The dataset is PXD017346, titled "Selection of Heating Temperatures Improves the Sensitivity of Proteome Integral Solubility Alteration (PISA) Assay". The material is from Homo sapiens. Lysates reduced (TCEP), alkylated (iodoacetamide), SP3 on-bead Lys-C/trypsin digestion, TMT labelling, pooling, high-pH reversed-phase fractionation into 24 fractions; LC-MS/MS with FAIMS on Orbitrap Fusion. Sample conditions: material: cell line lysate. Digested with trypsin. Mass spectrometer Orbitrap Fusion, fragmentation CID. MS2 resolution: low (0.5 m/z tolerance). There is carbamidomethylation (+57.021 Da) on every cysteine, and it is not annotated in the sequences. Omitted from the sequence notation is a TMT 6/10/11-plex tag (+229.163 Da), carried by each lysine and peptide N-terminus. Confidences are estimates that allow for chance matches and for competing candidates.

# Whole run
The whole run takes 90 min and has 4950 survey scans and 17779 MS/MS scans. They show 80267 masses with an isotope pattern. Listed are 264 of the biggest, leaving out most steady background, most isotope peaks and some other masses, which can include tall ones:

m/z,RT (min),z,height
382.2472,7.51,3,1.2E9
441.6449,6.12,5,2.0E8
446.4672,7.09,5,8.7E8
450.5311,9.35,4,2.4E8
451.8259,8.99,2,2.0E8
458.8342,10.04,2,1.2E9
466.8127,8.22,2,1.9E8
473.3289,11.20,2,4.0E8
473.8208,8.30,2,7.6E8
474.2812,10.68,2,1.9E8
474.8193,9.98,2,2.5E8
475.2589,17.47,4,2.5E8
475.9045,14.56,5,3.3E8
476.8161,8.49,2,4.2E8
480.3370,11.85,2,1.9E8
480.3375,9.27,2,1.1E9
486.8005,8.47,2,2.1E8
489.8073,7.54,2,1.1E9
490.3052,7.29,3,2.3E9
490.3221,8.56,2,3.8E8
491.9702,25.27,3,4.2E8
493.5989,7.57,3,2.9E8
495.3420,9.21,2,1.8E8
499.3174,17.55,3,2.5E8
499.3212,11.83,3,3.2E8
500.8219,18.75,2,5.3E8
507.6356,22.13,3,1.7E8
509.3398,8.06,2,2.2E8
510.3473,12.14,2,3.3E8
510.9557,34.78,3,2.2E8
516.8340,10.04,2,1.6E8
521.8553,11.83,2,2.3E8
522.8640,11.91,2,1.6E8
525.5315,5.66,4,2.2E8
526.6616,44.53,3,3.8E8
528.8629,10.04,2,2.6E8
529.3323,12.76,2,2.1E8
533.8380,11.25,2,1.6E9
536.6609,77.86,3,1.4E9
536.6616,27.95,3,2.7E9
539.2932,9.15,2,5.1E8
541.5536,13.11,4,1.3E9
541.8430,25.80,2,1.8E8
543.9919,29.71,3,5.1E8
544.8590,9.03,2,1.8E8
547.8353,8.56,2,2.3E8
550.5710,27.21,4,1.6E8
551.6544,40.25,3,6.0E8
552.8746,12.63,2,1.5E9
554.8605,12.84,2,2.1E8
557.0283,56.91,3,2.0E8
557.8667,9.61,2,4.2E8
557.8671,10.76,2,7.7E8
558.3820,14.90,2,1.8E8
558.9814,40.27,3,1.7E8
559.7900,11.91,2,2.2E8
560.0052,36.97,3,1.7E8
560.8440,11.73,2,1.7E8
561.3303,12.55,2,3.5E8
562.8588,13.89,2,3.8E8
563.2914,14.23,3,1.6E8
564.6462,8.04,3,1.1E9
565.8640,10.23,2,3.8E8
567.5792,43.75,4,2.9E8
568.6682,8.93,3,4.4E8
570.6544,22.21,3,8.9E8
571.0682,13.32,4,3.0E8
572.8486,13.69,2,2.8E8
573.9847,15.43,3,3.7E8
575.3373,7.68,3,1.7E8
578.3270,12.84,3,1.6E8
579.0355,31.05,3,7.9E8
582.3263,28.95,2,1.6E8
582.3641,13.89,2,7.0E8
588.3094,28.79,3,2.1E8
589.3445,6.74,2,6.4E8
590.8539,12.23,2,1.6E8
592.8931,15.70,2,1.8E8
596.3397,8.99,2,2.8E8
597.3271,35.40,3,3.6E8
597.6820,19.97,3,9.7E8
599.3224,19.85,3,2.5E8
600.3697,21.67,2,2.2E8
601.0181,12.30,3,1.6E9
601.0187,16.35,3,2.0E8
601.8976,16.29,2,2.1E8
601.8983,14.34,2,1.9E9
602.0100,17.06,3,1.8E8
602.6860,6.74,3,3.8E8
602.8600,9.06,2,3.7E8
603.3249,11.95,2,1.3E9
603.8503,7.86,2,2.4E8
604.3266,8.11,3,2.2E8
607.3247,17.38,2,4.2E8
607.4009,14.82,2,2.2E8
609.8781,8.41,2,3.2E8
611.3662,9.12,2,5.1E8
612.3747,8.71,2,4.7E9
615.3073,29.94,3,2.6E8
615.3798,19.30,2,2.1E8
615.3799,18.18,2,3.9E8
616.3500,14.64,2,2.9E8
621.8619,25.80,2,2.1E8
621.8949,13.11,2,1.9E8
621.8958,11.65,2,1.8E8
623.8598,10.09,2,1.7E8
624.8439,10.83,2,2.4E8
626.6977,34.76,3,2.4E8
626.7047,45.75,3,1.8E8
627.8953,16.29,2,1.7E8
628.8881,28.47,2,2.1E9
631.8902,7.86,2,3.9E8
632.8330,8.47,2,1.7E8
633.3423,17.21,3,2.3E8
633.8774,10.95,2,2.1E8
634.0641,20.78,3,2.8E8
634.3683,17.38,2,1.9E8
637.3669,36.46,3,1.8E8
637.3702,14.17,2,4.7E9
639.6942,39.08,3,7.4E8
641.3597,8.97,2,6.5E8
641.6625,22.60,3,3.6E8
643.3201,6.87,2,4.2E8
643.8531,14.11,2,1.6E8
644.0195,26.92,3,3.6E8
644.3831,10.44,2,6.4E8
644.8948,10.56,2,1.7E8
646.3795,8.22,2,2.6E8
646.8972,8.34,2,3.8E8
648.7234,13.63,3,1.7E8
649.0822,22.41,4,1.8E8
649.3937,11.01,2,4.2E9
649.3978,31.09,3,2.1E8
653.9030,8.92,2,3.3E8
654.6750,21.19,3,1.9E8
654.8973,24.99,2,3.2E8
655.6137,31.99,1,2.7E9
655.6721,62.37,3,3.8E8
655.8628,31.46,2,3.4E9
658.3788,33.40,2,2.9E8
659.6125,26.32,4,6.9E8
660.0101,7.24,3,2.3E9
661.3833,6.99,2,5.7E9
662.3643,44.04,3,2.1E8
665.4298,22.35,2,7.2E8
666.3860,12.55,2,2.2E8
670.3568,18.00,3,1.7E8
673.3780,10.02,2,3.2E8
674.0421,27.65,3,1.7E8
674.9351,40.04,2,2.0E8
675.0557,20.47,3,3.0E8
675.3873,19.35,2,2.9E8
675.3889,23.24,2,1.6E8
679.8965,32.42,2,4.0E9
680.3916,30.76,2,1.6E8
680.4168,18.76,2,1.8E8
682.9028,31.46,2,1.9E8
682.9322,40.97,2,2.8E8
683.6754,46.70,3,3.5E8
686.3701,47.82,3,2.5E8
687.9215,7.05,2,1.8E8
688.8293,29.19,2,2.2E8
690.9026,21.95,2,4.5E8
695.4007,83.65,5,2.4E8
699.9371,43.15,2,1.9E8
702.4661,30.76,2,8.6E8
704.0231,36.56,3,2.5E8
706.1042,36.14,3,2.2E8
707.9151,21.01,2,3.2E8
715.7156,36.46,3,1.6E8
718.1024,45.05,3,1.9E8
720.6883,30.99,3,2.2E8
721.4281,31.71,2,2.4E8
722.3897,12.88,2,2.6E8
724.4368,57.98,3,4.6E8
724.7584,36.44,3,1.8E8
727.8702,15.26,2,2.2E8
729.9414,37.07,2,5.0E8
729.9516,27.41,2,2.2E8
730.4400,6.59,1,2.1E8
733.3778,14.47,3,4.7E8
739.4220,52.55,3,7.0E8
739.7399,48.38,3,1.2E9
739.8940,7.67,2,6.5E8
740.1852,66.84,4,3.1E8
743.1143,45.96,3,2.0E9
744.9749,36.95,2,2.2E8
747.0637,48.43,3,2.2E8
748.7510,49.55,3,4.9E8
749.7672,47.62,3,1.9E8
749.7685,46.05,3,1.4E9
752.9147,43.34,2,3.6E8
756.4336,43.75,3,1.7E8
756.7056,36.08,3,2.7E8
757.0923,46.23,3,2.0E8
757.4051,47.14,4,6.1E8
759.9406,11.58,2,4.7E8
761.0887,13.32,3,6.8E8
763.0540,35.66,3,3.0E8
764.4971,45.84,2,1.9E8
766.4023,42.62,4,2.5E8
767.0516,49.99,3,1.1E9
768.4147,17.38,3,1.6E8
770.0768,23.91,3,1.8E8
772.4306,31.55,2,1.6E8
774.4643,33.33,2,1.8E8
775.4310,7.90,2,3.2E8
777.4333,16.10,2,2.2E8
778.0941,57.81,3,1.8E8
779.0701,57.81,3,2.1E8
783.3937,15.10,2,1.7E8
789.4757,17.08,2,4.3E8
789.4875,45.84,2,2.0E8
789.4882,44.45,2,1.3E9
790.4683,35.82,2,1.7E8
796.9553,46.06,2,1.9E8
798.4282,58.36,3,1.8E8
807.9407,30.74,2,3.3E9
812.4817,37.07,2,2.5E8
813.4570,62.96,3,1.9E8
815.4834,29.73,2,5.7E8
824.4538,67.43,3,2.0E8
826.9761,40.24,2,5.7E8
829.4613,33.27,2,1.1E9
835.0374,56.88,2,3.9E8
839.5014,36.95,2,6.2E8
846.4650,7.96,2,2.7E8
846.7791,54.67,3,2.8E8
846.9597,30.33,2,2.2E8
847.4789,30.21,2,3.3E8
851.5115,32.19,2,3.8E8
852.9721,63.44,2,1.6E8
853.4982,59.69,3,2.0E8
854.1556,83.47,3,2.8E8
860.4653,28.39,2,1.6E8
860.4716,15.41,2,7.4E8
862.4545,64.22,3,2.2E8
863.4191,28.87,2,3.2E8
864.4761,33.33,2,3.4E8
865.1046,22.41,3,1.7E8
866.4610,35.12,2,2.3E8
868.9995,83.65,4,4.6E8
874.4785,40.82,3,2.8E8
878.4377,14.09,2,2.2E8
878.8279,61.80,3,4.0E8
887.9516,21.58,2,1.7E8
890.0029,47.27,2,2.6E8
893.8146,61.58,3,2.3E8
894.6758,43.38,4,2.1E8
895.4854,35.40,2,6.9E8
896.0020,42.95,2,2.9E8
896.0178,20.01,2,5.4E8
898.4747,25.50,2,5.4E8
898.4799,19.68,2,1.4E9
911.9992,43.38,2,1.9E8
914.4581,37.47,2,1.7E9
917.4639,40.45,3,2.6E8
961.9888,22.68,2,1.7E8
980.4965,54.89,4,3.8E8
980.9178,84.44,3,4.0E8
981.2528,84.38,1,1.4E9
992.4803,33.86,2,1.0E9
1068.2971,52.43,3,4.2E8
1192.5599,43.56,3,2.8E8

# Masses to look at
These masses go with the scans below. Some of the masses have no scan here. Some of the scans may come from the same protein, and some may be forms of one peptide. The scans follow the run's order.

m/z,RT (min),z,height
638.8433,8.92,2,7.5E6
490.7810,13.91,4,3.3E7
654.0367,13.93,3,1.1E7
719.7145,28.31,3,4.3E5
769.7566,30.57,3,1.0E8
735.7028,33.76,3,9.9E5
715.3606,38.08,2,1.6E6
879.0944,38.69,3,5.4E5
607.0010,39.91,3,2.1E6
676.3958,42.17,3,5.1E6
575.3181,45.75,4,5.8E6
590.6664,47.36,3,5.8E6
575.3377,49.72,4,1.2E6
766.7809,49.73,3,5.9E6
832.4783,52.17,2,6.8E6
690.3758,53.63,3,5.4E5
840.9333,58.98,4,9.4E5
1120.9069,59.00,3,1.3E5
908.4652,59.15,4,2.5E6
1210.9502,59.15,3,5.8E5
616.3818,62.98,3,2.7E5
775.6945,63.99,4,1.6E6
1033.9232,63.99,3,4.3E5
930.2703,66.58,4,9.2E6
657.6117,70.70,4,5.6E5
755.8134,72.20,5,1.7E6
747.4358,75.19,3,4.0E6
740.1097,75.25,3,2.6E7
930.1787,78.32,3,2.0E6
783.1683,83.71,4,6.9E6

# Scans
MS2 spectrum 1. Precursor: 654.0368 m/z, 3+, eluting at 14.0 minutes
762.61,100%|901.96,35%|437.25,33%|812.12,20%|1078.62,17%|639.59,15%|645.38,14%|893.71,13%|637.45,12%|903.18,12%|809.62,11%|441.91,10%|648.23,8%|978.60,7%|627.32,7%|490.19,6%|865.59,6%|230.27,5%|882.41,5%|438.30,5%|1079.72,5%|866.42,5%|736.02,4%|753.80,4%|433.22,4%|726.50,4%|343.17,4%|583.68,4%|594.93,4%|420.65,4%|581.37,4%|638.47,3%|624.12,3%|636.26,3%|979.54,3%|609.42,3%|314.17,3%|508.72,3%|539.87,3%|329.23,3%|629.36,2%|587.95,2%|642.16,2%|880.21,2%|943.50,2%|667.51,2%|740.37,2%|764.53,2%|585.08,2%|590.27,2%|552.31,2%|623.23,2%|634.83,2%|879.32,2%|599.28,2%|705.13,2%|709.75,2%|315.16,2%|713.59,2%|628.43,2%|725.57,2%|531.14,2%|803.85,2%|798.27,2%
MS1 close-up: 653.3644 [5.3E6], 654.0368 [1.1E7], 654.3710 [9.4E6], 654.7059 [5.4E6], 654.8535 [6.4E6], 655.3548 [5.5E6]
What each peak is: [(437.25, "y3 +VYR"), (552.31, "y4 +D"), (667.51, "y11^2"), (736.02, "y12^2 +H"), (809.62, "y13^2 +F"), (343.17, "b1 +L"), (627.32, "b3 +FH"), (726.50, "b4 +V"), (762.61, "b11^2"), (812.12, "b12^2 +V"), (893.71, "b13^2 +Y"), (636.26, "y5-NH3"), (645.38, "b9-H2O^2"), (441.91, "y7^2 or b5^2"), (1078.62, "b7 or y9"), (438.30, "y3+i"), (628.43, "b3+i")]
Peptide: LFHVRPVTQTDVYR
Probability: 99%
Protein: Rho-associated protein kinase 2 (ROCK2, O75116)

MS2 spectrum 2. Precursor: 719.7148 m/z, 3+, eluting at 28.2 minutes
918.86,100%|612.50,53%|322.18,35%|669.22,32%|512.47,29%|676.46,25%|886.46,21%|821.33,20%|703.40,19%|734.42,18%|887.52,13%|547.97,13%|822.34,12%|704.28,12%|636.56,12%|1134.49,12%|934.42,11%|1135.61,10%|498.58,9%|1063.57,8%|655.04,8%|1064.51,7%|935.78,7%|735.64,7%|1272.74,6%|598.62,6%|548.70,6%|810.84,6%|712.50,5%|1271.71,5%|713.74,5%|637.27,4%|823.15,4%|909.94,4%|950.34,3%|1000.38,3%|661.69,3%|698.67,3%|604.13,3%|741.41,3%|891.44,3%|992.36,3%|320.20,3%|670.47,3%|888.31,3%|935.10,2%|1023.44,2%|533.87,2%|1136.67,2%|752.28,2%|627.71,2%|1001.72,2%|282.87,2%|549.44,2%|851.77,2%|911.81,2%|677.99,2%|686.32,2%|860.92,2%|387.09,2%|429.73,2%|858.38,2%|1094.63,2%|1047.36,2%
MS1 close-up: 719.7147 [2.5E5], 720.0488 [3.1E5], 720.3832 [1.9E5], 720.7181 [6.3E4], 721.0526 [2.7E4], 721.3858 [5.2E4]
What each peak is: [(322.18, "y2 +FR"), (637.27, "y5 +VTD"), (734.42, "y6 +P"), (821.33, "y7 +S"), (934.42, "y8 +L"), (1063.57, "y9 +E"), (1134.49, "y10 +A"), (1271.71, "y11 +H"), (636.56, "y11^2"), (741.41, "y13^2 +PI"), (676.46, "b4"), (886.46, "b6 +PI"), (1023.44, "b7 +H"), (512.47, "b7^2"), (1094.63, "b8 +A"), (547.97, "b8^2"), (612.50, "b9^2 +E"), (669.22, "b10^2 +L"), (712.50, "b11^2 +S"), (918.86, "b15^2"), (703.40, "b11-H2O^2"), (822.34, "y7+i"), (887.52, "b6+i"), (1064.51, "y9+i"), (1135.61, "y10+i")]
Peptide: FNGQPIHAELSPVTDFR
Probability: 99%
Protein: Splicing factor U2AF 35 kDa subunit (U2AF1, Q01081)

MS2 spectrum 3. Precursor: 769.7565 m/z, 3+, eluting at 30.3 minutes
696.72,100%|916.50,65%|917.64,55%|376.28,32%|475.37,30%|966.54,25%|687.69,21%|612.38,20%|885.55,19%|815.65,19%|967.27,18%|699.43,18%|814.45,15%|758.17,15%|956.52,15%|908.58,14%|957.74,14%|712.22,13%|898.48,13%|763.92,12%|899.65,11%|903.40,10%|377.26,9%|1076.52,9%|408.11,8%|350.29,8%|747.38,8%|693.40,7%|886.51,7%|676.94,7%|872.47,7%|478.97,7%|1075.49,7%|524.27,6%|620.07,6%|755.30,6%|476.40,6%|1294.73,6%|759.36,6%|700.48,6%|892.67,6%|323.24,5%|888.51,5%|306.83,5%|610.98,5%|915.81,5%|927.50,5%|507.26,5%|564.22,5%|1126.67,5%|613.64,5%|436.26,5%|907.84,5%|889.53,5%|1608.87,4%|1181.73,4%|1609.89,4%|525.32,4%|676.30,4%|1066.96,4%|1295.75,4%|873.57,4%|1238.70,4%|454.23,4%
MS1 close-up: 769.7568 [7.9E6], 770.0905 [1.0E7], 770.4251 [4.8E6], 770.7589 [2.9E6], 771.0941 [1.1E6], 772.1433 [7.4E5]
What each peak is: [(376.28, "y1 +K"), (475.37, "y2 +V"), (612.38, "y3 +H"), (306.83, "y3^2"), (699.43, "y4 +S"), (350.29, "y4^2"), (814.45, "y5 +D"), (885.55, "y6 +A"), (956.52, "y7 +A"), (478.97, "y7^2"), (1126.67, "y9 +GL"), (1294.73, "y11 +PA"), (696.72, "y12^2 +P"), (892.67, "y16^2"), (524.27, "b2 +FF"), (916.50, "b6"), (1181.73, "b9 +PPA"), (1238.70, "b10 +G"), (620.07, "b10^2"), (676.30, "b11^2 +L"), (712.22, "b12^2 +A"), (1608.87, "b14 +AD"), (687.69, "y12-H2O^2"), (898.48, "b6-H2O"), (610.98, "b10-H2O^2"), (888.51, "a6"), (763.92, "p-H2O^3"), (476.40, "y2+i"), (700.48, "y4+i"), (886.51, "y6+i"), (1295.75, "y11+i"), (1609.89, "b14+i")]
Peptide: FFYAGTPPAGLAADSHVK
Probability: 99%
Protein: Endonuclease domain-containing 1 protein (ENDOD1, O94919)

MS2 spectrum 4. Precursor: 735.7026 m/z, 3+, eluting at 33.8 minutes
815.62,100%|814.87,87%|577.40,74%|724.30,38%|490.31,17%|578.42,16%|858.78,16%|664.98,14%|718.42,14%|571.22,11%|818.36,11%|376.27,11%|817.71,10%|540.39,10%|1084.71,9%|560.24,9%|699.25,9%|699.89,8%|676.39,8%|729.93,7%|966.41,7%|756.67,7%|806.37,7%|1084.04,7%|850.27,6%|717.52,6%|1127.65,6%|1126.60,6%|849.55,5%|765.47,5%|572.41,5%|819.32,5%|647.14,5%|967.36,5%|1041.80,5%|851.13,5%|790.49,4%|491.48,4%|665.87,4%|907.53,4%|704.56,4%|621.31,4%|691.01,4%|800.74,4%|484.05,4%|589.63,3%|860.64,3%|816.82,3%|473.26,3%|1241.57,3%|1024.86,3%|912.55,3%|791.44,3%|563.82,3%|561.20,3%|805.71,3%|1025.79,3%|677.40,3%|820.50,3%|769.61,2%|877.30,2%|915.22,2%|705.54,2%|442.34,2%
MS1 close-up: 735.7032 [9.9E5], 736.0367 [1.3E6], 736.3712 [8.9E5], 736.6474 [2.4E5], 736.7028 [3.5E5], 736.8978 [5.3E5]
What each peak is: [(376.27, "y1 +K"), (490.31, "y2 +N"), (577.40, "y3 +S"), (676.39, "y4 +V"), (790.49, "y5 +N"), (540.39, "y8^2 +DSS"), (442.34, "b2 +LV"), (704.56, "b4 +FD"), (1126.60, "b7 +DFC"), (563.82, "b7^2"), (1241.57, "b8 +D"), (621.31, "b8^2"), (664.98, "b9^2 +S"), (765.47, "b11^2 +SN"), (814.87, "b12^2 +V"), (858.78, "b13^2 +S"), (473.26, "y2-NH3"), (560.24, "y3-NH3"), (699.25, "b10-H2O^2"), (491.48, "y2+i"), (561.20, "y3-NH3+i"), (578.42, "y3+i"), (677.40, "y4+i")]
Peptide: LVFDDFCDSSNVSNK
Probability: 99%
Protein: ORC ubiquitin ligase 1 (OBI1, Q5W0B1)

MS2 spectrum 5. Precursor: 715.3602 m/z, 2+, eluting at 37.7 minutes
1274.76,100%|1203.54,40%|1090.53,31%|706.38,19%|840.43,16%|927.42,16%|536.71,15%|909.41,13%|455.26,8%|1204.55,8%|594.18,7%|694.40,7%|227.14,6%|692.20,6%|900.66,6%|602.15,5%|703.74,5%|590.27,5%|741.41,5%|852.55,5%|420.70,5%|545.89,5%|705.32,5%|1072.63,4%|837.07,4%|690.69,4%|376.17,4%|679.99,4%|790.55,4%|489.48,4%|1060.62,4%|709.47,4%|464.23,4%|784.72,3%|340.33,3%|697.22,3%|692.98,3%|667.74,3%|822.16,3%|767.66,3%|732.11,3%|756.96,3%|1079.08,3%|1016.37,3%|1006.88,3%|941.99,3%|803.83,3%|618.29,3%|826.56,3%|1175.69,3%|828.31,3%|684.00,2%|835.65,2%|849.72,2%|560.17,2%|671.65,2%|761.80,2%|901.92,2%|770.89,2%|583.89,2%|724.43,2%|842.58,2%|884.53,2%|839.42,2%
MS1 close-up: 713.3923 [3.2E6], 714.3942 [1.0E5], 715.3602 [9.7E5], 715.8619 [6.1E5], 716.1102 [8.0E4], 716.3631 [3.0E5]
What each peak is: [(227.14, "y2 +AH"), (340.33, "y3 +L"), (590.27, "y5 +SY"), (741.41, "b4"), (840.43, "b5 +V"), (927.42, "b6 +S"), (1090.53, "b7 +Y"), (1203.54, "b8 +L"), (1274.76, "b9 +A"), (909.41, "b6-H2O"), (706.38, "p-H2O^2"), (1204.55, "b8+i")]
Peptide: GFCFVSYLAH
Probability: 99%
Protein: Aminopeptidase B (RNPEP, Q9H4A4)

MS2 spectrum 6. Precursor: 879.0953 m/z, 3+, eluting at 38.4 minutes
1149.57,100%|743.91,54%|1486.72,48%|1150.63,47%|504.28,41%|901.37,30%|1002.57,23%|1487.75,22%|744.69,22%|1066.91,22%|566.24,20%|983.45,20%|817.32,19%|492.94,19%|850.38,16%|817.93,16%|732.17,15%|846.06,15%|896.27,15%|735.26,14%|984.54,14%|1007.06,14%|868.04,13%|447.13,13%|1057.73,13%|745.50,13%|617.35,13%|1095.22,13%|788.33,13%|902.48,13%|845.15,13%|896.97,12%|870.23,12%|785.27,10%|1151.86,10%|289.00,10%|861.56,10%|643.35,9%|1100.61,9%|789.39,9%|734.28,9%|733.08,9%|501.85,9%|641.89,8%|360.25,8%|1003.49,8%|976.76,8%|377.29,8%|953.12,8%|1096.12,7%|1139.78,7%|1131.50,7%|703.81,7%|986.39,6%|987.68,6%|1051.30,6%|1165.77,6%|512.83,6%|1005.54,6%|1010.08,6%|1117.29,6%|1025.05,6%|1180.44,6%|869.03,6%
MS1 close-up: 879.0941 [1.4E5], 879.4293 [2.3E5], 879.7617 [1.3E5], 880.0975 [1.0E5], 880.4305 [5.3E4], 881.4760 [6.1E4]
What each peak is: [(289.00, "y3 +GGR"), (360.25, "y4 +A"), (447.13, "y5 +S"), (504.28, "y6 +G"), (617.35, "y7 +L"), (732.17, "y8 +D"), (1486.72, "y15"), (743.91, "y15^2"), (817.32, "y16^2 +F"), (868.04, "y17^2 +T"), (788.33, "b6"), (901.37, "b7 +I"), (1002.57, "b8 +T"), (501.85, "b8^2"), (1149.57, "b9 +F"), (896.27, "b15^2"), (1010.08, "b17^2 +LD"), (1066.91, "b18^2 +L"), (1095.22, "b19^2 +G"), (1131.50, "b9-H2O"), (1057.73, "b18-H2O^2"), (733.08, "y8+i"), (902.48, "b7+i"), (1003.49, "b8+i"), (1150.63, "b9+i"), (1487.75, "y15+i")]
Peptide: LDGGTDITFPDGDQELDLGSAGGR
Probability: 90%
Protein: Probable RNA-binding protein 23 (RBM23, Q86U06)

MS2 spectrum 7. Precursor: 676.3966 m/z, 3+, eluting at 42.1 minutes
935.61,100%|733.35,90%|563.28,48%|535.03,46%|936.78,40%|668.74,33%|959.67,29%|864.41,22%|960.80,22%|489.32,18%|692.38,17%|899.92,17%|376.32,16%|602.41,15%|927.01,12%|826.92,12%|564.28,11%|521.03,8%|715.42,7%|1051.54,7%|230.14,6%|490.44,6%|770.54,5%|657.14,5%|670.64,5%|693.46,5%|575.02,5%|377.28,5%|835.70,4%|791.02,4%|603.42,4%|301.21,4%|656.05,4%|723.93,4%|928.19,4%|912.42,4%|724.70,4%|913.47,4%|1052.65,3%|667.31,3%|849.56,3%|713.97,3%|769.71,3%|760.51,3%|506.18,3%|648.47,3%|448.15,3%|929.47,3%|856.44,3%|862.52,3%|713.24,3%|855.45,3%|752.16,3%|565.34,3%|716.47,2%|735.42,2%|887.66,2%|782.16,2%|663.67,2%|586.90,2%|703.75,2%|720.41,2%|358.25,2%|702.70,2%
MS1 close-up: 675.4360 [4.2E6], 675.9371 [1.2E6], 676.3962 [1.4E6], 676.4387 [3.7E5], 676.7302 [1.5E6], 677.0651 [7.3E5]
What each peak is: [(376.32, "y1 +K"), (489.32, "y2 +I"), (602.41, "y3 +I"), (715.42, "y4 +L"), (862.52, "y5 +F"), (959.67, "y6 +P"), (586.90, "y8^2 +GR"), (668.74, "y9^2 +Y"), (733.35, "y10^2 +E"), (864.41, "y12^2 +FD"), (301.21, "b1 +A"), (563.28, "b3 +FD"), (692.38, "b4 +E"), (912.42, "b6 +YG"), (535.03, "b7^2 +R"), (826.92, "b12^2"), (377.28, "y1+i"), (490.44, "y2+i"), (564.28, "b3+i"), (603.42, "y3+i"), (693.46, "b4+i"), (716.47, "y4+i"), (960.80, "y6+i")]
Peptide: AFDEYGRPFLIIK
Probability: 99%
Protein: T-complex protein 1 subunit epsilon (CCT5, P48643)

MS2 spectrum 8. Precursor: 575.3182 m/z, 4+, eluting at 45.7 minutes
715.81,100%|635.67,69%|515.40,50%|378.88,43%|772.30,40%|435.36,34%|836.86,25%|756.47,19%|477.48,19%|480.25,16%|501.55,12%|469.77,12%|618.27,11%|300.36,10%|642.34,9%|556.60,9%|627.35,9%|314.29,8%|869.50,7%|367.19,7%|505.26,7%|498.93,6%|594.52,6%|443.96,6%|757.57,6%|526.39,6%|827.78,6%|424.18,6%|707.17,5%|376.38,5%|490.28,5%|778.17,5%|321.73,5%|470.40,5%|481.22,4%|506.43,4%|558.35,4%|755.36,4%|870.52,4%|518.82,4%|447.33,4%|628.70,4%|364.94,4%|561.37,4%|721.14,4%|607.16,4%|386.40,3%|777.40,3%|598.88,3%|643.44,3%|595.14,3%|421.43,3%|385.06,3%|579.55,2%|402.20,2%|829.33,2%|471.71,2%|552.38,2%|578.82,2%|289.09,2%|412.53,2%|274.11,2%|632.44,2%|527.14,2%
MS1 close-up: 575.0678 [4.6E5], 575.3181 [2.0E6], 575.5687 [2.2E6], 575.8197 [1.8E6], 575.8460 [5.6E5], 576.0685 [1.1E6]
What each peak is: [(505.26, "y2 +EK"), (642.34, "y3 +H"), (755.36, "y4 +L"), (578.82, "y7^2 +CQI"), (635.67, "y8^2 +I"), (477.48, "y9^3 +C"), (836.86, "y11^2 +EL"), (367.19, "b1 +H"), (480.25, "b2 +L"), (627.35, "b3 +F"), (314.29, "b3^2"), (756.47, "b4 +E"), (378.88, "b4^2"), (869.50, "b5 +L"), (435.36, "b5^2"), (515.40, "b6^2 +C"), (715.81, "b9^2 or y9^2"), (772.30, "b10^2 or y10^2"), (481.22, "b2+i"), (643.44, "y3+i"), (757.57, "b4+i"), (870.52, "b5+i")]
Peptide: HLFELCICQILHEK
Probability: 99%
Protein: ATP-binding cassette sub-family C member 4 (ABCC4, O15439)

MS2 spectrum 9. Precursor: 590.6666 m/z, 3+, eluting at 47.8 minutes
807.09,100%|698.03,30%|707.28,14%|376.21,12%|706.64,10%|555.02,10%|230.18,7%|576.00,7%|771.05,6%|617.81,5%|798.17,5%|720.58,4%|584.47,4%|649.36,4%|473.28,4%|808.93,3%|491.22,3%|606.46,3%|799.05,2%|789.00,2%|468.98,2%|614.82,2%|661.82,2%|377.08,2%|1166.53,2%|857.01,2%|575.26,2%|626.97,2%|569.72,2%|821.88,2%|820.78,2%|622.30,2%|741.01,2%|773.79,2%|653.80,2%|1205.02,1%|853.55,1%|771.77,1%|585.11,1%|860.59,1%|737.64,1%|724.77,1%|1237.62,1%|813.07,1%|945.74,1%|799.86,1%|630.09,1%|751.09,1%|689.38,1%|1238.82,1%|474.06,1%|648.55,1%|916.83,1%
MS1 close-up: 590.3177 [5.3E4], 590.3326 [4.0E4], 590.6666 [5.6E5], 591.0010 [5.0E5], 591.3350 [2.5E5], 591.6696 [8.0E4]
What each peak is: -
Peptide: unidentified

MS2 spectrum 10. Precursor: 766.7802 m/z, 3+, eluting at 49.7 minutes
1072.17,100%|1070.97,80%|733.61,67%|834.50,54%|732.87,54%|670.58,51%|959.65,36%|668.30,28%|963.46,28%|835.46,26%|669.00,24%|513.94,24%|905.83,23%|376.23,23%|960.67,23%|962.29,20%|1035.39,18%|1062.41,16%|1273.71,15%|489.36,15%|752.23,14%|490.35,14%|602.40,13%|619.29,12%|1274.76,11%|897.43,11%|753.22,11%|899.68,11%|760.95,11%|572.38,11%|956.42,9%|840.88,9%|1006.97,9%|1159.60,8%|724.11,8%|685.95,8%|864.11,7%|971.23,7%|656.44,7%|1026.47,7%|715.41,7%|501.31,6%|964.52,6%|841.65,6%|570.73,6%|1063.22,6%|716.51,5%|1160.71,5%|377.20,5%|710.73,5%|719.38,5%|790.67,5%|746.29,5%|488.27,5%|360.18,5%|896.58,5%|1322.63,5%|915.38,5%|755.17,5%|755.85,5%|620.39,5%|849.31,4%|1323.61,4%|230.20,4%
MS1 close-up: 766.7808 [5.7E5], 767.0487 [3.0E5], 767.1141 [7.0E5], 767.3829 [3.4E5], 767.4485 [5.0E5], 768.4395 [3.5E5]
Relative to scan 7, the neutral mass is about 271.15 Da heavier. The peaks in common include that scan's y1, y2, y3, y4, y6, y9^2, y10^2 and y12^2. Shifted by that mass, divided by the ion's charge: that scan's b1 to 572.38 (b4 here), b3 to 834.50 (b6 here), b4 to 963.46 (b7 here), b7^2 to 670.58 (b10^2 here), b12^2 to 962.29 (b15^2 here).
What each peak is: [(376.23, "y1 +K"), (489.36, "y2 +I"), (602.40, "y3 +I"), (715.41, "y4 +L"), (959.65, "y6 +PF"), (668.30, "y9^2 +YGR"), (732.87, "y10^2 +E"), (790.67, "y11^2 +D"), (864.11, "y12^2 +F"), (899.68, "y13^2 +A"), (956.42, "y14^2 +L"), (1006.97, "y15^2 +T"), (501.31, "b3 +GTL"), (572.38, "b4 +A"), (719.38, "b5 +F"), (834.50, "b6 +D"), (963.46, "b7 +E"), (670.58, "b10^2 +YGR"), (905.83, "b14^2"), (962.29, "b15^2 +I"), (724.11, "y10-H2O^2"), (1322.63, "b10-NH3"), (896.58, "b14-H2O^2"), (360.18, "a2"), (760.95, "p-H2O^3"), (377.20, "y1+i"), (835.46, "b6+i"), (960.67, "y6+i"), (964.52, "b7+i"), (1323.61, "b10-NH3+i")]
Peptide: GTLAFDEYGRPFLIIK
Probability: 99%
Protein: T-complex protein 1 subunit epsilon (CCT5, P48643)

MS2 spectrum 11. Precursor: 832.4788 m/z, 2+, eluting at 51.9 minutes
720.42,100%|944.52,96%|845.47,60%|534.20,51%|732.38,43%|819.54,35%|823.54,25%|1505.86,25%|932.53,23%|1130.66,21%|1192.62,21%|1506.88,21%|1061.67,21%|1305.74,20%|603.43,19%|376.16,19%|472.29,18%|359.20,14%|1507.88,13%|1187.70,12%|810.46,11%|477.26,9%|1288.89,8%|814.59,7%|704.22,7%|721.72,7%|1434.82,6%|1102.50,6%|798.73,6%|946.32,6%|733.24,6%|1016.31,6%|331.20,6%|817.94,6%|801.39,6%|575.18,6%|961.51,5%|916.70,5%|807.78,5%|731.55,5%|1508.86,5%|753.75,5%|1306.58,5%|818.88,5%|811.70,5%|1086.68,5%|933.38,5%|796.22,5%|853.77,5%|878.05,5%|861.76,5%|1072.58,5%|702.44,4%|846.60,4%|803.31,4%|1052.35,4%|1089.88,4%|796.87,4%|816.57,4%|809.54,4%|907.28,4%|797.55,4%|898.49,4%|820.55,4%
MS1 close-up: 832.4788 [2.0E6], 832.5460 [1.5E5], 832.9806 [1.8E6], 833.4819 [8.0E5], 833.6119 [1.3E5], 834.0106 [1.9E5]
What each peak is: [(376.16, "y1 +K"), (477.26, "y2 +T"), (534.20, "y3 +G"), (720.42, "y4 +W"), (819.54, "y5 +V"), (932.53, "y6 +L"), (1061.67, "y7 +E"), (1192.62, "y8 +M"), (1305.74, "y9 +L"), (359.20, "b1 +E"), (472.29, "b2 +L"), (603.43, "b3 +M"), (732.38, "b4 +E"), (845.47, "b5 +L"), (944.52, "b6 +V"), (1130.66, "b7 +W"), (1187.70, "b8 +G"), (702.44, "y4-H2O"), (801.39, "y5-H2O"), (331.20, "a1"), (823.54, "p-H2O^2"), (733.24, "b4+i"), (820.55, "y5+i"), (846.60, "b5+i"), (933.38, "y6+i"), (1306.58, "y9+i")]
Peptide: ELMELVWGTK
Probability: 99%
Protein: Ubiquitin carboxyl-terminal hydrolase MINDY-3 (MINDY3, Q9H8M7)

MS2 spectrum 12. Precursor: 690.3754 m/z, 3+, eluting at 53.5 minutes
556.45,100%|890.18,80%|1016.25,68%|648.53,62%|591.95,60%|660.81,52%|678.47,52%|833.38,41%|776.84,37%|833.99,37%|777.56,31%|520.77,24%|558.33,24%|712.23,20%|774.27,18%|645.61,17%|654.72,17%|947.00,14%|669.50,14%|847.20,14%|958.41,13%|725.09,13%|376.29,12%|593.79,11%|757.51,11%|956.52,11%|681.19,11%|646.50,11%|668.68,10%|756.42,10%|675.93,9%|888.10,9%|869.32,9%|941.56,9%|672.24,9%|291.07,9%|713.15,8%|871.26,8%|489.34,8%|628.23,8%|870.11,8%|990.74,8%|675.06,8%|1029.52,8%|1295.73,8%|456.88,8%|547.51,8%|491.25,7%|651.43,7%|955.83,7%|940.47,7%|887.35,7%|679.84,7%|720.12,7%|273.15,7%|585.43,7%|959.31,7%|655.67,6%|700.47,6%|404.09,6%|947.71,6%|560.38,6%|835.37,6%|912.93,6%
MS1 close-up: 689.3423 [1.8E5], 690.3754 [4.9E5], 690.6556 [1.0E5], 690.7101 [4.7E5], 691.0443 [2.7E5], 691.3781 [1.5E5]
What each peak is: [(291.07, "y3 +NSA"), (404.09, "y4 +L"), (774.27, "y7 +QEL"), (887.35, "y8 +I"), (958.41, "y9 +A"), (1029.52, "y10 +A"), (558.33, "b3 +QLS"), (520.77, "b7^2"), (556.45, "b8^2 +A"), (591.95, "b9^2 +A"), (1295.73, "b10 +I"), (648.53, "b10^2"), (712.23, "b11^2 +Q"), (776.84, "b12^2 +E"), (833.38, "b13^2 +L"), (890.18, "b14^2 +L"), (947.00, "b15^2 +N"), (990.74, "b16^2 +S"), (273.15, "y3-H2O"), (628.23, "y6-H2O"), (940.47, "y9-H2O"), (959.31, "y9+i")]
Peptide: QLSPEQQAAIQELLNSA
Probability: 90%
Protein: Importin-5 (IPO5, O00410)

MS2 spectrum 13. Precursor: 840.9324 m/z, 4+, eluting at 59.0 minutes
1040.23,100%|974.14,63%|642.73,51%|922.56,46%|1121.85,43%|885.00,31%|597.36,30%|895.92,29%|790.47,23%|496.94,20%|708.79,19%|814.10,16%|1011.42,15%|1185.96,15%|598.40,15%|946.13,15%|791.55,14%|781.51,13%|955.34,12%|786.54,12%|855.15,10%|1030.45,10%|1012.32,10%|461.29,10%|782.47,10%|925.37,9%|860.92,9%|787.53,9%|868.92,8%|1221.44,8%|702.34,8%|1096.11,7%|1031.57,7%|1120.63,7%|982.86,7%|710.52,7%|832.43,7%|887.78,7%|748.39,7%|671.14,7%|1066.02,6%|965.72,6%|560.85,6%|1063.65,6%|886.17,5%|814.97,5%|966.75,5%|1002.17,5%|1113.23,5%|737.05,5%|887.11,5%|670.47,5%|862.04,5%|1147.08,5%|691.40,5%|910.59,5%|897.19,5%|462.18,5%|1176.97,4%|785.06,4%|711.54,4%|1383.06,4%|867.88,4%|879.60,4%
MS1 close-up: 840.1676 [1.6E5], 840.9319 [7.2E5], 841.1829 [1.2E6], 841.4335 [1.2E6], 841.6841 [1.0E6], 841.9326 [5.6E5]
What each peak is: [(597.36, "y5"), (710.52, "y6 +L"), (781.51, "y7 +A"), (910.59, "y8 +E"), (786.54, "y13^2"), (867.88, "y14^2 +Y"), (925.37, "y15^2 +N"), (691.40, "b5"), (790.47, "b6 +V"), (461.29, "b7^2 +M"), (496.94, "b8^2 +A"), (1120.63, "b9 +Q"), (895.92, "b15^2"), (1030.45, "y18-H2O^2"), (814.10, "b14^2 or y21^3"), (1011.42, "y9 or y17^2"), (598.40, "y5+i"), (791.55, "b6+i")]
Peptide: AYGLGVMAQYGGDNYRPFCTEALPLLVR
Probability: 99%
Protein: Importin-5 (IPO5, O00410)

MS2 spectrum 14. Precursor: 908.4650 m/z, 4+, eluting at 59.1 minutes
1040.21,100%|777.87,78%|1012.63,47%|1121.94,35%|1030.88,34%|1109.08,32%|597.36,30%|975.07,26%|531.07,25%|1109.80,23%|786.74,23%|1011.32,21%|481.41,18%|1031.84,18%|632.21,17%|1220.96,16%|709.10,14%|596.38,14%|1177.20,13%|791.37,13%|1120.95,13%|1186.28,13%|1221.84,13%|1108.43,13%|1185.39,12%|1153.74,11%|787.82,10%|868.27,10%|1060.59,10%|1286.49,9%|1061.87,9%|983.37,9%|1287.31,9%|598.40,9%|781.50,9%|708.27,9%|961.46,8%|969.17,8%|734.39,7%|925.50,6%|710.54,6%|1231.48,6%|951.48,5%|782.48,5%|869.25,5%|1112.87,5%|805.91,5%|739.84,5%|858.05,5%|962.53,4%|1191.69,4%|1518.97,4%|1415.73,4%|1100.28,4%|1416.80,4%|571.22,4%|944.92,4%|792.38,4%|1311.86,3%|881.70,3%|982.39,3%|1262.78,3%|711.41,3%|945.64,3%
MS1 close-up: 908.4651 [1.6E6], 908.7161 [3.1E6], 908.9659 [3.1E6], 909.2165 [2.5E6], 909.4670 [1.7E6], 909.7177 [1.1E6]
Relative to scan 13, the neutral mass is about 270.13 Da heavier. Shared peaks include that scan's y5, y6, y7, y13^2 and y14^2. Shifted by that mass, divided by the ion's charge: scan 13's b5 to 961.46 (b8 here), b6 to 1060.59 (b9 here), b7^2 to 596.38 (b10^2 here), b15^2 to 1030.88 (b18^2 here).
What each peak is: [(597.36, "y5"), (710.54, "y6 +L"), (781.50, "y7 +A"), (1415.73, "y12"), (708.27, "y12^2"), (786.74, "y13^2 +R"), (868.27, "y14^2 +Y"), (982.39, "y16^2 +DN"), (1120.95, "y19^2 +YGG"), (1185.39, "y20^2 +Q"), (1220.96, "y21^2 +A"), (1286.49, "y22^2 +M"), (571.22, "b4"), (734.39, "b5 +Y"), (791.37, "b6 +G"), (961.46, "b8 +LG"), (481.41, "b8^2"), (1060.59, "b9 +V"), (1191.69, "b10 +M"), (596.38, "b10^2"), (1262.78, "b11 +A"), (1030.88, "b18^2"), (1108.43, "b19^2 +R"), (1153.74, "y10-H2O"), (1011.32, "y17^2 or y9"), (598.40, "y5+i"), (711.41, "y6+i"), (782.48, "y7+i"), (792.38, "b6+i"), (962.53, "b8+i"), (1416.80, "y12+i")]
Peptide: QAAAYGLGVMAQYGGDNYRPFCTEALPLLVR
Probability: 99%
Protein: Importin-5 (IPO5, O00410)

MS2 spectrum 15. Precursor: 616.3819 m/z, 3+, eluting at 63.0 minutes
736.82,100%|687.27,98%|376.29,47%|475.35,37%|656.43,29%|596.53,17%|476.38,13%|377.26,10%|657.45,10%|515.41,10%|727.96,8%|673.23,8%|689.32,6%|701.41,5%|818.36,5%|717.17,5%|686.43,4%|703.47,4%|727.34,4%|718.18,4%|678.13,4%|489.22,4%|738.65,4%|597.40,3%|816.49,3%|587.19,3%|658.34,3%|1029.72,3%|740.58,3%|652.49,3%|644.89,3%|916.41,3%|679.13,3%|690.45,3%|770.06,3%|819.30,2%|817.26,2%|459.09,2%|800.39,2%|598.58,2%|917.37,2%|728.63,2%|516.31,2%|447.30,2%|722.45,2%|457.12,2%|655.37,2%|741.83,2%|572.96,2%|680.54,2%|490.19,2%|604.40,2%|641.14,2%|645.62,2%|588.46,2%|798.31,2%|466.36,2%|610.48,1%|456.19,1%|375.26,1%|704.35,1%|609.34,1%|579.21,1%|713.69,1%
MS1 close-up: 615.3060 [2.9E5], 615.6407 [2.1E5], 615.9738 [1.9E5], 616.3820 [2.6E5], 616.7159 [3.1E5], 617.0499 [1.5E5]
What each peak is: [(376.29, "y1 +K"), (475.35, "y2 +V"), (703.47, "y4 +N(deam)L"), (596.53, "y8^2"), (656.43, "b4"), (1029.72, "b7 +PYL"), (687.27, "b10^2 +DN(deam)L"), (736.82, "b11^2 +V"), (686.43, "y4-NH3"), (515.41, "a3 or b7^2"), (377.26, "y1+i"), (476.38, "y2+i"), (657.45, "b4+i"), (704.35, "y4+i")]
Peptide: SLLIPYLDN(deam)LVK
Probability: 98%
Protein: Importin-5 (IPO5, O00410)

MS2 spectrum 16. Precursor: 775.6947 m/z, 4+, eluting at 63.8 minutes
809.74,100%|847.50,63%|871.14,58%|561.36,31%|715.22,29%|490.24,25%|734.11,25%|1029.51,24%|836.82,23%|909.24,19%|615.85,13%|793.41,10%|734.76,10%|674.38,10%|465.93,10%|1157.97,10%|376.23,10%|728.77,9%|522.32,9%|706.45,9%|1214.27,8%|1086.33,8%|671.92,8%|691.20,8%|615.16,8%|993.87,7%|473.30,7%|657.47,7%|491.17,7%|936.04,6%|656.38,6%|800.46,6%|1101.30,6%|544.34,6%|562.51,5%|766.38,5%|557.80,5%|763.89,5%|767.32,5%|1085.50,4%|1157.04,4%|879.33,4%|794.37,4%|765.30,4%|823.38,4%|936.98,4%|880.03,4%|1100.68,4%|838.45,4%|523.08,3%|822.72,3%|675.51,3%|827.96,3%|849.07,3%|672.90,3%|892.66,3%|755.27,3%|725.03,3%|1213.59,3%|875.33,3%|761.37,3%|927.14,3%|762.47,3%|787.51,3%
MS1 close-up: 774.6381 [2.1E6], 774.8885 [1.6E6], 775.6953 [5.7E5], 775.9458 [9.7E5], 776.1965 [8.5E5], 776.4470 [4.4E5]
What each peak is: [(376.23, "y1 +K"), (490.24, "y2 +N"), (561.36, "y3 +A"), (674.38, "y4 +L"), (787.51, "y5 +L"), (936.04, "y14^2"), (1085.50, "y17^2 +LAD"), (793.41, "b5"), (465.93, "b6^2 +H"), (522.32, "b7^2 +L"), (671.92, "b10^2 +ADL"), (728.77, "b11^2 +L"), (836.82, "b13^2 +TD"), (1100.68, "b17^2"), (734.11, "b17^3"), (1157.04, "b18^2 +I"), (871.14, "b21^3 +LLA"), (1029.51, "y7 or y16^2"), (491.17, "y2+i"), (562.51, "y3+i"), (675.51, "y4+i"), (794.37, "b5+i")]
Peptide: AEIIHHLADLLTDQRDEILLANK
Probability: 99%
Protein: Delta-1-pyrroline-5-carboxylate synthase (ALDH18A1, P54886)

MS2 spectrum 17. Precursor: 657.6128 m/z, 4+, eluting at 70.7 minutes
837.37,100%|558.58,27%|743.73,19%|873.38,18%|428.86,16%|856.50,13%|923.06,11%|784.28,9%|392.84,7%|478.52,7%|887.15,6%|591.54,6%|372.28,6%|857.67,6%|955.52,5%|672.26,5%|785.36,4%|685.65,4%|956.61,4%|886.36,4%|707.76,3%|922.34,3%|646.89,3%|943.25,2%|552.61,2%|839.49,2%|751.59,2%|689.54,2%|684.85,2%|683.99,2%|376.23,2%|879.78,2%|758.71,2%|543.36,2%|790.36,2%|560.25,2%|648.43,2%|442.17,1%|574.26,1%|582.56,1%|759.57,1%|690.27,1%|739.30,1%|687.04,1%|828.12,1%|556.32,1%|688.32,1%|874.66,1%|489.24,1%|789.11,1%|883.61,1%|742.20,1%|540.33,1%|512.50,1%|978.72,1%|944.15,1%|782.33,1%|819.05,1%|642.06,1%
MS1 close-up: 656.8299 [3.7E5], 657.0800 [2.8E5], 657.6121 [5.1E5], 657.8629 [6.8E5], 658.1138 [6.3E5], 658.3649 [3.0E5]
What each peak is: [(784.28, "y6"), (392.84, "y6^2"), (837.37, "y14^2"), (558.58, "y14^3"), (886.36, "y15^2 +V"), (943.25, "y16^2 +L"), (672.26, "b4"), (856.50, "b6 +AL"), (428.86, "b6^2"), (955.52, "b7 +V"), (873.38, "b14^2"), (785.36, "y6+i"), (857.67, "b6+i"), (956.61, "b7+i")]
Peptide: EALEALVPVTIEVEVPFDLHR plus a sodium ion in place of a proton (+21.982 Da), site not determined
Probability: 90%
Protein: Vigilin (HDLBP, Q00341)

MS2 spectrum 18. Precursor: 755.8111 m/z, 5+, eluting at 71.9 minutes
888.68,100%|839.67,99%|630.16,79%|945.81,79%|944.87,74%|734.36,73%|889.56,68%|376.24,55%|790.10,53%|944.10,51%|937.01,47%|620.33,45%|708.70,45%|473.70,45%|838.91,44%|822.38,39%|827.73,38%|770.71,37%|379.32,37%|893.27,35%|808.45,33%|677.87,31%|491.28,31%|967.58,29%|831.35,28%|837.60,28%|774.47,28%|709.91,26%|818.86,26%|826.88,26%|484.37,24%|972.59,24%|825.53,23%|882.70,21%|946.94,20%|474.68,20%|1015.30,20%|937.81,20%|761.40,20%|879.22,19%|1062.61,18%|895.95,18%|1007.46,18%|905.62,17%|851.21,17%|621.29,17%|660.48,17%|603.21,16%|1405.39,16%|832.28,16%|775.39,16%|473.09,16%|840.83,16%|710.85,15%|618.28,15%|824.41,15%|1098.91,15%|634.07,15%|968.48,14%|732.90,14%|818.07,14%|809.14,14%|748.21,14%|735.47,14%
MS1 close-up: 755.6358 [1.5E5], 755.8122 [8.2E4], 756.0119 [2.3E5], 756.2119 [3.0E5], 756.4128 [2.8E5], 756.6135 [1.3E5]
What each peak is: [(376.24, "y1 +K"), (491.28, "y2 +D"), (620.33, "y3 +E"), (379.32, "y4^2 +H"), (967.58, "y6 +PL"), (484.37, "y6^2"), (634.07, "y8^2 +WL"), (895.95, "y12^2"), (944.10, "y13^2 +P"), (473.70, "b4^2"), (660.48, "b7^2 +CVN"), (774.47, "b9^2 +VE"), (838.91, "b10^2 +E"), (888.68, "b11^2 +V"), (944.87, "b12^2 +L"), (708.70, "b14^3 +PH"), (770.71, "b15^3 +W"), (808.45, "b16^3 +L"), (937.01, "b19^3 +SWL"), (603.21, "y3-NH3 or b6^2"), (734.36, "b2 or y10^2"), (621.29, "y3+i"), (968.48, "y6+i")]
Peptide: FKPDCVNVEEVLPHWLSWLPLHEDK
Probability: 99%
Protein: Importin-5 (IPO5, O00410)

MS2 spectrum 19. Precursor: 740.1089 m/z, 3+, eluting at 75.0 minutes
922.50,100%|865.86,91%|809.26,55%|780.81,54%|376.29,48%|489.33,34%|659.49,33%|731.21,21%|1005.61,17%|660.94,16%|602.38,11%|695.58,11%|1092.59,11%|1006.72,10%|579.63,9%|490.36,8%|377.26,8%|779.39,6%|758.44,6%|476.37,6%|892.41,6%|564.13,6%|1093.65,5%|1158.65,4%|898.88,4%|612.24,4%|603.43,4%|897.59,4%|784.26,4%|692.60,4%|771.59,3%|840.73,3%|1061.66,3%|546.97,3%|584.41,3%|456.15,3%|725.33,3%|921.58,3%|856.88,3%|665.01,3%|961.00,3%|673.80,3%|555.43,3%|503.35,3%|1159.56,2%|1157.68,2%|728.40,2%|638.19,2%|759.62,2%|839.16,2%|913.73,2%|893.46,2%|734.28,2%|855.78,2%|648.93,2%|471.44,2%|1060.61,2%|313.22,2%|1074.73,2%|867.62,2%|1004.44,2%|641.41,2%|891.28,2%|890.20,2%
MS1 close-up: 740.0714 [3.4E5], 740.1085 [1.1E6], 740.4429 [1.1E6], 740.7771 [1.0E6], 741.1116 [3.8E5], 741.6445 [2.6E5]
What each peak is: [(376.29, "y1 +K"), (489.33, "y2 +L"), (602.38, "y3 +L"), (659.49, "y4 +G"), (758.44, "y5 +V"), (779.39, "b5"), (892.41, "b6 +L"), (1005.61, "b7 +L"), (1092.59, "b8 +S"), (546.97, "b8^2"), (695.58, "b11^2 +PEA"), (731.21, "b12^2 +A"), (780.81, "b13^2 +V"), (809.26, "b14^2 +G"), (865.86, "b15^2 +L"), (922.50, "b16^2 +L"), (584.41, "y3-H2O"), (641.41, "y4-H2O"), (377.26, "y1+i"), (490.36, "y2+i"), (603.43, "y3+i"), (759.62, "y5+i"), (893.46, "b6+i"), (1006.72, "b7+i"), (1093.65, "b8+i")]
Peptide: SLDSFLLSPEAAVGLLK
Probability: 99%
Protein: Transportin-3 (TNPO3, Q9Y5L0)

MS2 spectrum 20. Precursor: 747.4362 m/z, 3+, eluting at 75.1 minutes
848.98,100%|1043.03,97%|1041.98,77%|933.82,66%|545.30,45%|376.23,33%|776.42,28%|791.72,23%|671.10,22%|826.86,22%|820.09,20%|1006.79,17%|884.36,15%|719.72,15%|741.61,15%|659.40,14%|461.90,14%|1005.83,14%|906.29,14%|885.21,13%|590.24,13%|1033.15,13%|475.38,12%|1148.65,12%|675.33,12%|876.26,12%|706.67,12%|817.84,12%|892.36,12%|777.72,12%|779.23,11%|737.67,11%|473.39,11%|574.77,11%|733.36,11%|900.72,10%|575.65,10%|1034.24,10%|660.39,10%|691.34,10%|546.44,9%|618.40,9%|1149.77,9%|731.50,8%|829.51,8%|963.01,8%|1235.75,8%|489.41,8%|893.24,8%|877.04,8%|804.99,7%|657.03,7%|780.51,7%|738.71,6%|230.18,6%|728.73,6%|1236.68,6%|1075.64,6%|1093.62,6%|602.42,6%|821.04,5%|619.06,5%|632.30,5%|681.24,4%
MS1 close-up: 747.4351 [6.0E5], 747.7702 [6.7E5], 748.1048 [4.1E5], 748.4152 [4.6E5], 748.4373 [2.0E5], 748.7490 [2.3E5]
Relative to scan 19, the neutral mass is about 21.98 Da heavier. Shared peaks include scan 19's b6, y1, y2, y3 and y4. Shifted by that mass, divided by the ion's charge: that scan's b11^2 to 706.67, b13^2 to 791.72, b14^2 to 820.09.
What each peak is: [(376.23, "y1 +K"), (489.41, "y2 +L"), (602.42, "y3 +L"), (659.40, "y4 +G"), (829.51, "y6 +AV"), (900.72, "y7 +A"), (1148.65, "y9 +PE(na)"), (574.77, "y9^2"), (1235.75, "y10 +S"), (618.40, "y10^2"), (675.33, "y11^2 +L"), (731.50, "y12^2 +L"), (804.99, "y13^2 +F"), (848.98, "y14^2 +S"), (906.29, "y15^2 +D"), (963.01, "y16^2 +L"), (545.30, "b3 +SLD"), (632.30, "b4 +S"), (892.36, "b6 +FL"), (671.10, "b10^2"), (706.67, "b11^2 +A"), (791.72, "b13^2 +AV"), (820.09, "b14^2 +G"), (546.44, "b3+i"), (893.24, "b6+i"), (1149.77, "y9+i"), (1236.68, "y10+i")]
Peptide: SLDSFLLSPEAAVGLLK with a sodium ion in place of a proton (+21.982 Da) (unlocalised)
Probability: 90%
Protein: Transportin-3 (TNPO3, Q9Y5L0)

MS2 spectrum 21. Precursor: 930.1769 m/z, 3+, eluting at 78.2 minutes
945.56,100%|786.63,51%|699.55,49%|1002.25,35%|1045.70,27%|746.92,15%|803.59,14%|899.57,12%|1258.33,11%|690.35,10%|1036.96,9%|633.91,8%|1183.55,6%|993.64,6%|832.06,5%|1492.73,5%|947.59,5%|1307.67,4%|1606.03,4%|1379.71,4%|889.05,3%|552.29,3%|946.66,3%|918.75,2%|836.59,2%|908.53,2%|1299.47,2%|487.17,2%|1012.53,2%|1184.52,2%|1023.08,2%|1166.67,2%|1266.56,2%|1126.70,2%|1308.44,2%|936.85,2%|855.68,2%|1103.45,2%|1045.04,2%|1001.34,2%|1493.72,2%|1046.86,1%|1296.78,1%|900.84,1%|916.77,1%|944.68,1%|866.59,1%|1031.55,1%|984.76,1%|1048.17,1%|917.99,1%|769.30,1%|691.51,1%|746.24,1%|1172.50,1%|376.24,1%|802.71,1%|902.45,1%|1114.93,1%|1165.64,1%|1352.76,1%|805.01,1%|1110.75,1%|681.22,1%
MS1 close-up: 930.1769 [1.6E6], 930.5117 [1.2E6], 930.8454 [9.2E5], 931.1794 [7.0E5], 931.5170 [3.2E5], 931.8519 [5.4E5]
What each peak is: [(699.55, "y6"), (786.63, "y7 +S"), (899.57, "y8 +L"), (1183.55, "y11 +GNL"), (633.91, "b9^2"), (1379.71, "b10 +L"), (690.35, "b10^2"), (1492.73, "b11 +L"), (746.92, "b11^2"), (1606.03, "b12 +L"), (803.59, "b12^2"), (832.06, "b13^2 +G"), (889.05, "b14^2 +N"), (945.56, "b15^2 +L"), (1002.25, "b16^2 +L"), (1258.33, "b21^2"), (1307.67, "b22^2 +V"), (1036.96, "b17-H2O^2 or y18-NH3^2"), (1184.52, "y11+i"), (1493.72, "b11+i")]
Peptide: AAAEQQQFYLLLGNLLSPDNVVR
Probability: 99%
Protein: Importin-5 (IPO5, O00410)

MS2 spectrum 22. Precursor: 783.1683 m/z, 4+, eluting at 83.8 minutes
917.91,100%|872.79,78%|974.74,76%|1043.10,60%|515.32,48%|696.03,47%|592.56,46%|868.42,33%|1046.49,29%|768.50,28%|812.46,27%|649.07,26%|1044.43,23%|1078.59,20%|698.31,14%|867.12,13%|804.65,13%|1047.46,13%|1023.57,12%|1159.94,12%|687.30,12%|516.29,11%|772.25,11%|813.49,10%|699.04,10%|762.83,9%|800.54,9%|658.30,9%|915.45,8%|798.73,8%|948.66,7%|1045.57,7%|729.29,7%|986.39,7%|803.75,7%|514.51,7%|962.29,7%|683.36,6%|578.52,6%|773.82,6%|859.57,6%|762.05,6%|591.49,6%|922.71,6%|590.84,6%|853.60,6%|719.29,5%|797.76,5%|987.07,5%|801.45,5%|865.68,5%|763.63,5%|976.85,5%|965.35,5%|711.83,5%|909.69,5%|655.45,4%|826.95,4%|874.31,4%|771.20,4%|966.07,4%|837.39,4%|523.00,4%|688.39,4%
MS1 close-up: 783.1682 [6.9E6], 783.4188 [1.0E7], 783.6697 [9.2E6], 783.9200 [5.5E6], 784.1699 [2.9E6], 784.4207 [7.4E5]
What each peak is: [(516.29, "y4"), (687.30, "y6 +NG"), (800.54, "y7 +L"), (1044.43, "y9 +PF"), (711.83, "y12^2 +IE(na)N"), (768.50, "y13^2 +I"), (868.42, "y15^2 +QA"), (917.91, "y16^2 +V"), (1159.94, "y20^2"), (872.79, "y23^3 +PAE"), (515.32, "b3 +LGD"), (683.36, "b5 +PA"), (812.46, "b6 +E"), (1046.49, "b8 +YA"), (592.56, "b9^2 +H"), (649.07, "b10^2 +L"), (698.31, "b11^2 +V"), (762.83, "b12^2 +Q"), (688.39, "y6+i"), (801.45, "y7+i"), (813.49, "b6+i"), (1045.57, "y9+i"), (1047.46, "b8+i")]
Peptide: LGDPAEYAHLVQAIIENPFLNGEVIR + a sodium ion in place of a proton (+21.982 Da) (site open)
Probability: 90%
Protein: 3-hydroxyacyl-CoA dehydrogenase type-2 (HSD17B10, Q99714)

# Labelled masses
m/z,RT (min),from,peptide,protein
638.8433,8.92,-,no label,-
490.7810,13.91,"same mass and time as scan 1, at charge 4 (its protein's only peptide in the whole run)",LFHVRPVTQTDVYR,ROCK2 (rests on one peptide)
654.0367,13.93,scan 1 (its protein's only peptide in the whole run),LFHVRPVTQTDVYR,ROCK2 (rests on one peptide)
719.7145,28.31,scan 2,FNGQPIHAELSPVTDFR,U2AF1
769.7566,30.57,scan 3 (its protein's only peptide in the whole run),FFYAGTPPAGLAADSHVK,ENDOD1 (rests on one peptide)
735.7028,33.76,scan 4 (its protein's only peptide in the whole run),LVFDDFCDSSNVSNK,OBI1 (rests on one peptide)
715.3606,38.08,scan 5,GFCFVSYLAH,RNPEP
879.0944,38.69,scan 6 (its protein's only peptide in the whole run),LDGGTDITFPDGDQELDLGSAGGR,RBM23 (rests on one peptide)
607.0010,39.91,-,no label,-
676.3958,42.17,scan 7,AFDEYGRPFLIIK,CCT5
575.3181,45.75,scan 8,HLFELCICQILHEK,ABCC4
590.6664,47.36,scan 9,no label,-
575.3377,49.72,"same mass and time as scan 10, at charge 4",GTLAFDEYGRPFLIIK,CCT5
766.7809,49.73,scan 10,GTLAFDEYGRPFLIIK,CCT5
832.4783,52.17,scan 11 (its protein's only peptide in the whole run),ELMELVWGTK,MINDY3 (rests on one peptide)
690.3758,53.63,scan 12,QLSPEQQAAIQELLNSA,IPO5
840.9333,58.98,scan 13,AYGLGVMAQYGGDNYRPFCTEALPLLVR,IPO5
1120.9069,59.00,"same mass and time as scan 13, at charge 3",AYGLGVMAQYGGDNYRPFCTEALPLLVR,IPO5
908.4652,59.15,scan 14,QAAAYGLGVMAQYGGDNYRPFCTEALPLLVR,IPO5
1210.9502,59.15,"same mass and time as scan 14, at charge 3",QAAAYGLGVMAQYGGDNYRPFCTEALPLLVR,IPO5
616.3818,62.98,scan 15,SLLIPYLDN(deam)LVK,IPO5
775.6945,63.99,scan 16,AEIIHHLADLLTDQRDEILLANK,ALDH18A1
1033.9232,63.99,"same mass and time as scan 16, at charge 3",AEIIHHLADLLTDQRDEILLANK,ALDH18A1
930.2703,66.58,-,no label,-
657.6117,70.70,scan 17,"EALEALVPVTIEVEVPFDLHR, carrying a sodium ion in place of a proton (+21.982 Da) at an undetermined site",HDLBP
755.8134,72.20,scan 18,FKPDCVNVEEVLPHWLSWLPLHEDK,IPO5
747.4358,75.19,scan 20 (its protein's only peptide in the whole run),SLDSFLLSPEAAVGLLK with a sodium ion in place of a proton (+21.982 Da) (unlocalised),TNPO3 (rests on one peptide)
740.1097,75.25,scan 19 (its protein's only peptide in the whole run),SLDSFLLSPEAAVGLLK,TNPO3 (rests on one peptide)
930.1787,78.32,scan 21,AAAEQQQFYLLLGNLLSPDNVVR,IPO5
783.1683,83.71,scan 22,"LGDPAEYAHLVQAIIENPFLNGEVIR plus a sodium ion in place of a proton (+21.982 Da), site not determined",HSD17B10

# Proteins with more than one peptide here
- Scans 7 and 10: 2 peptides of T-complex protein 1 subunit epsilon (CCT5, P48643). These scans cover residues 5-20 of its 541 residues.
- Scans 12, 13, 14, 15, 18 and 21: 6 peptides of Importin-5 (IPO5, O00410). These scans cover residues 4-26, 476-487, 923-953, 982-1006 and 1081-1097 of its 1097 residues.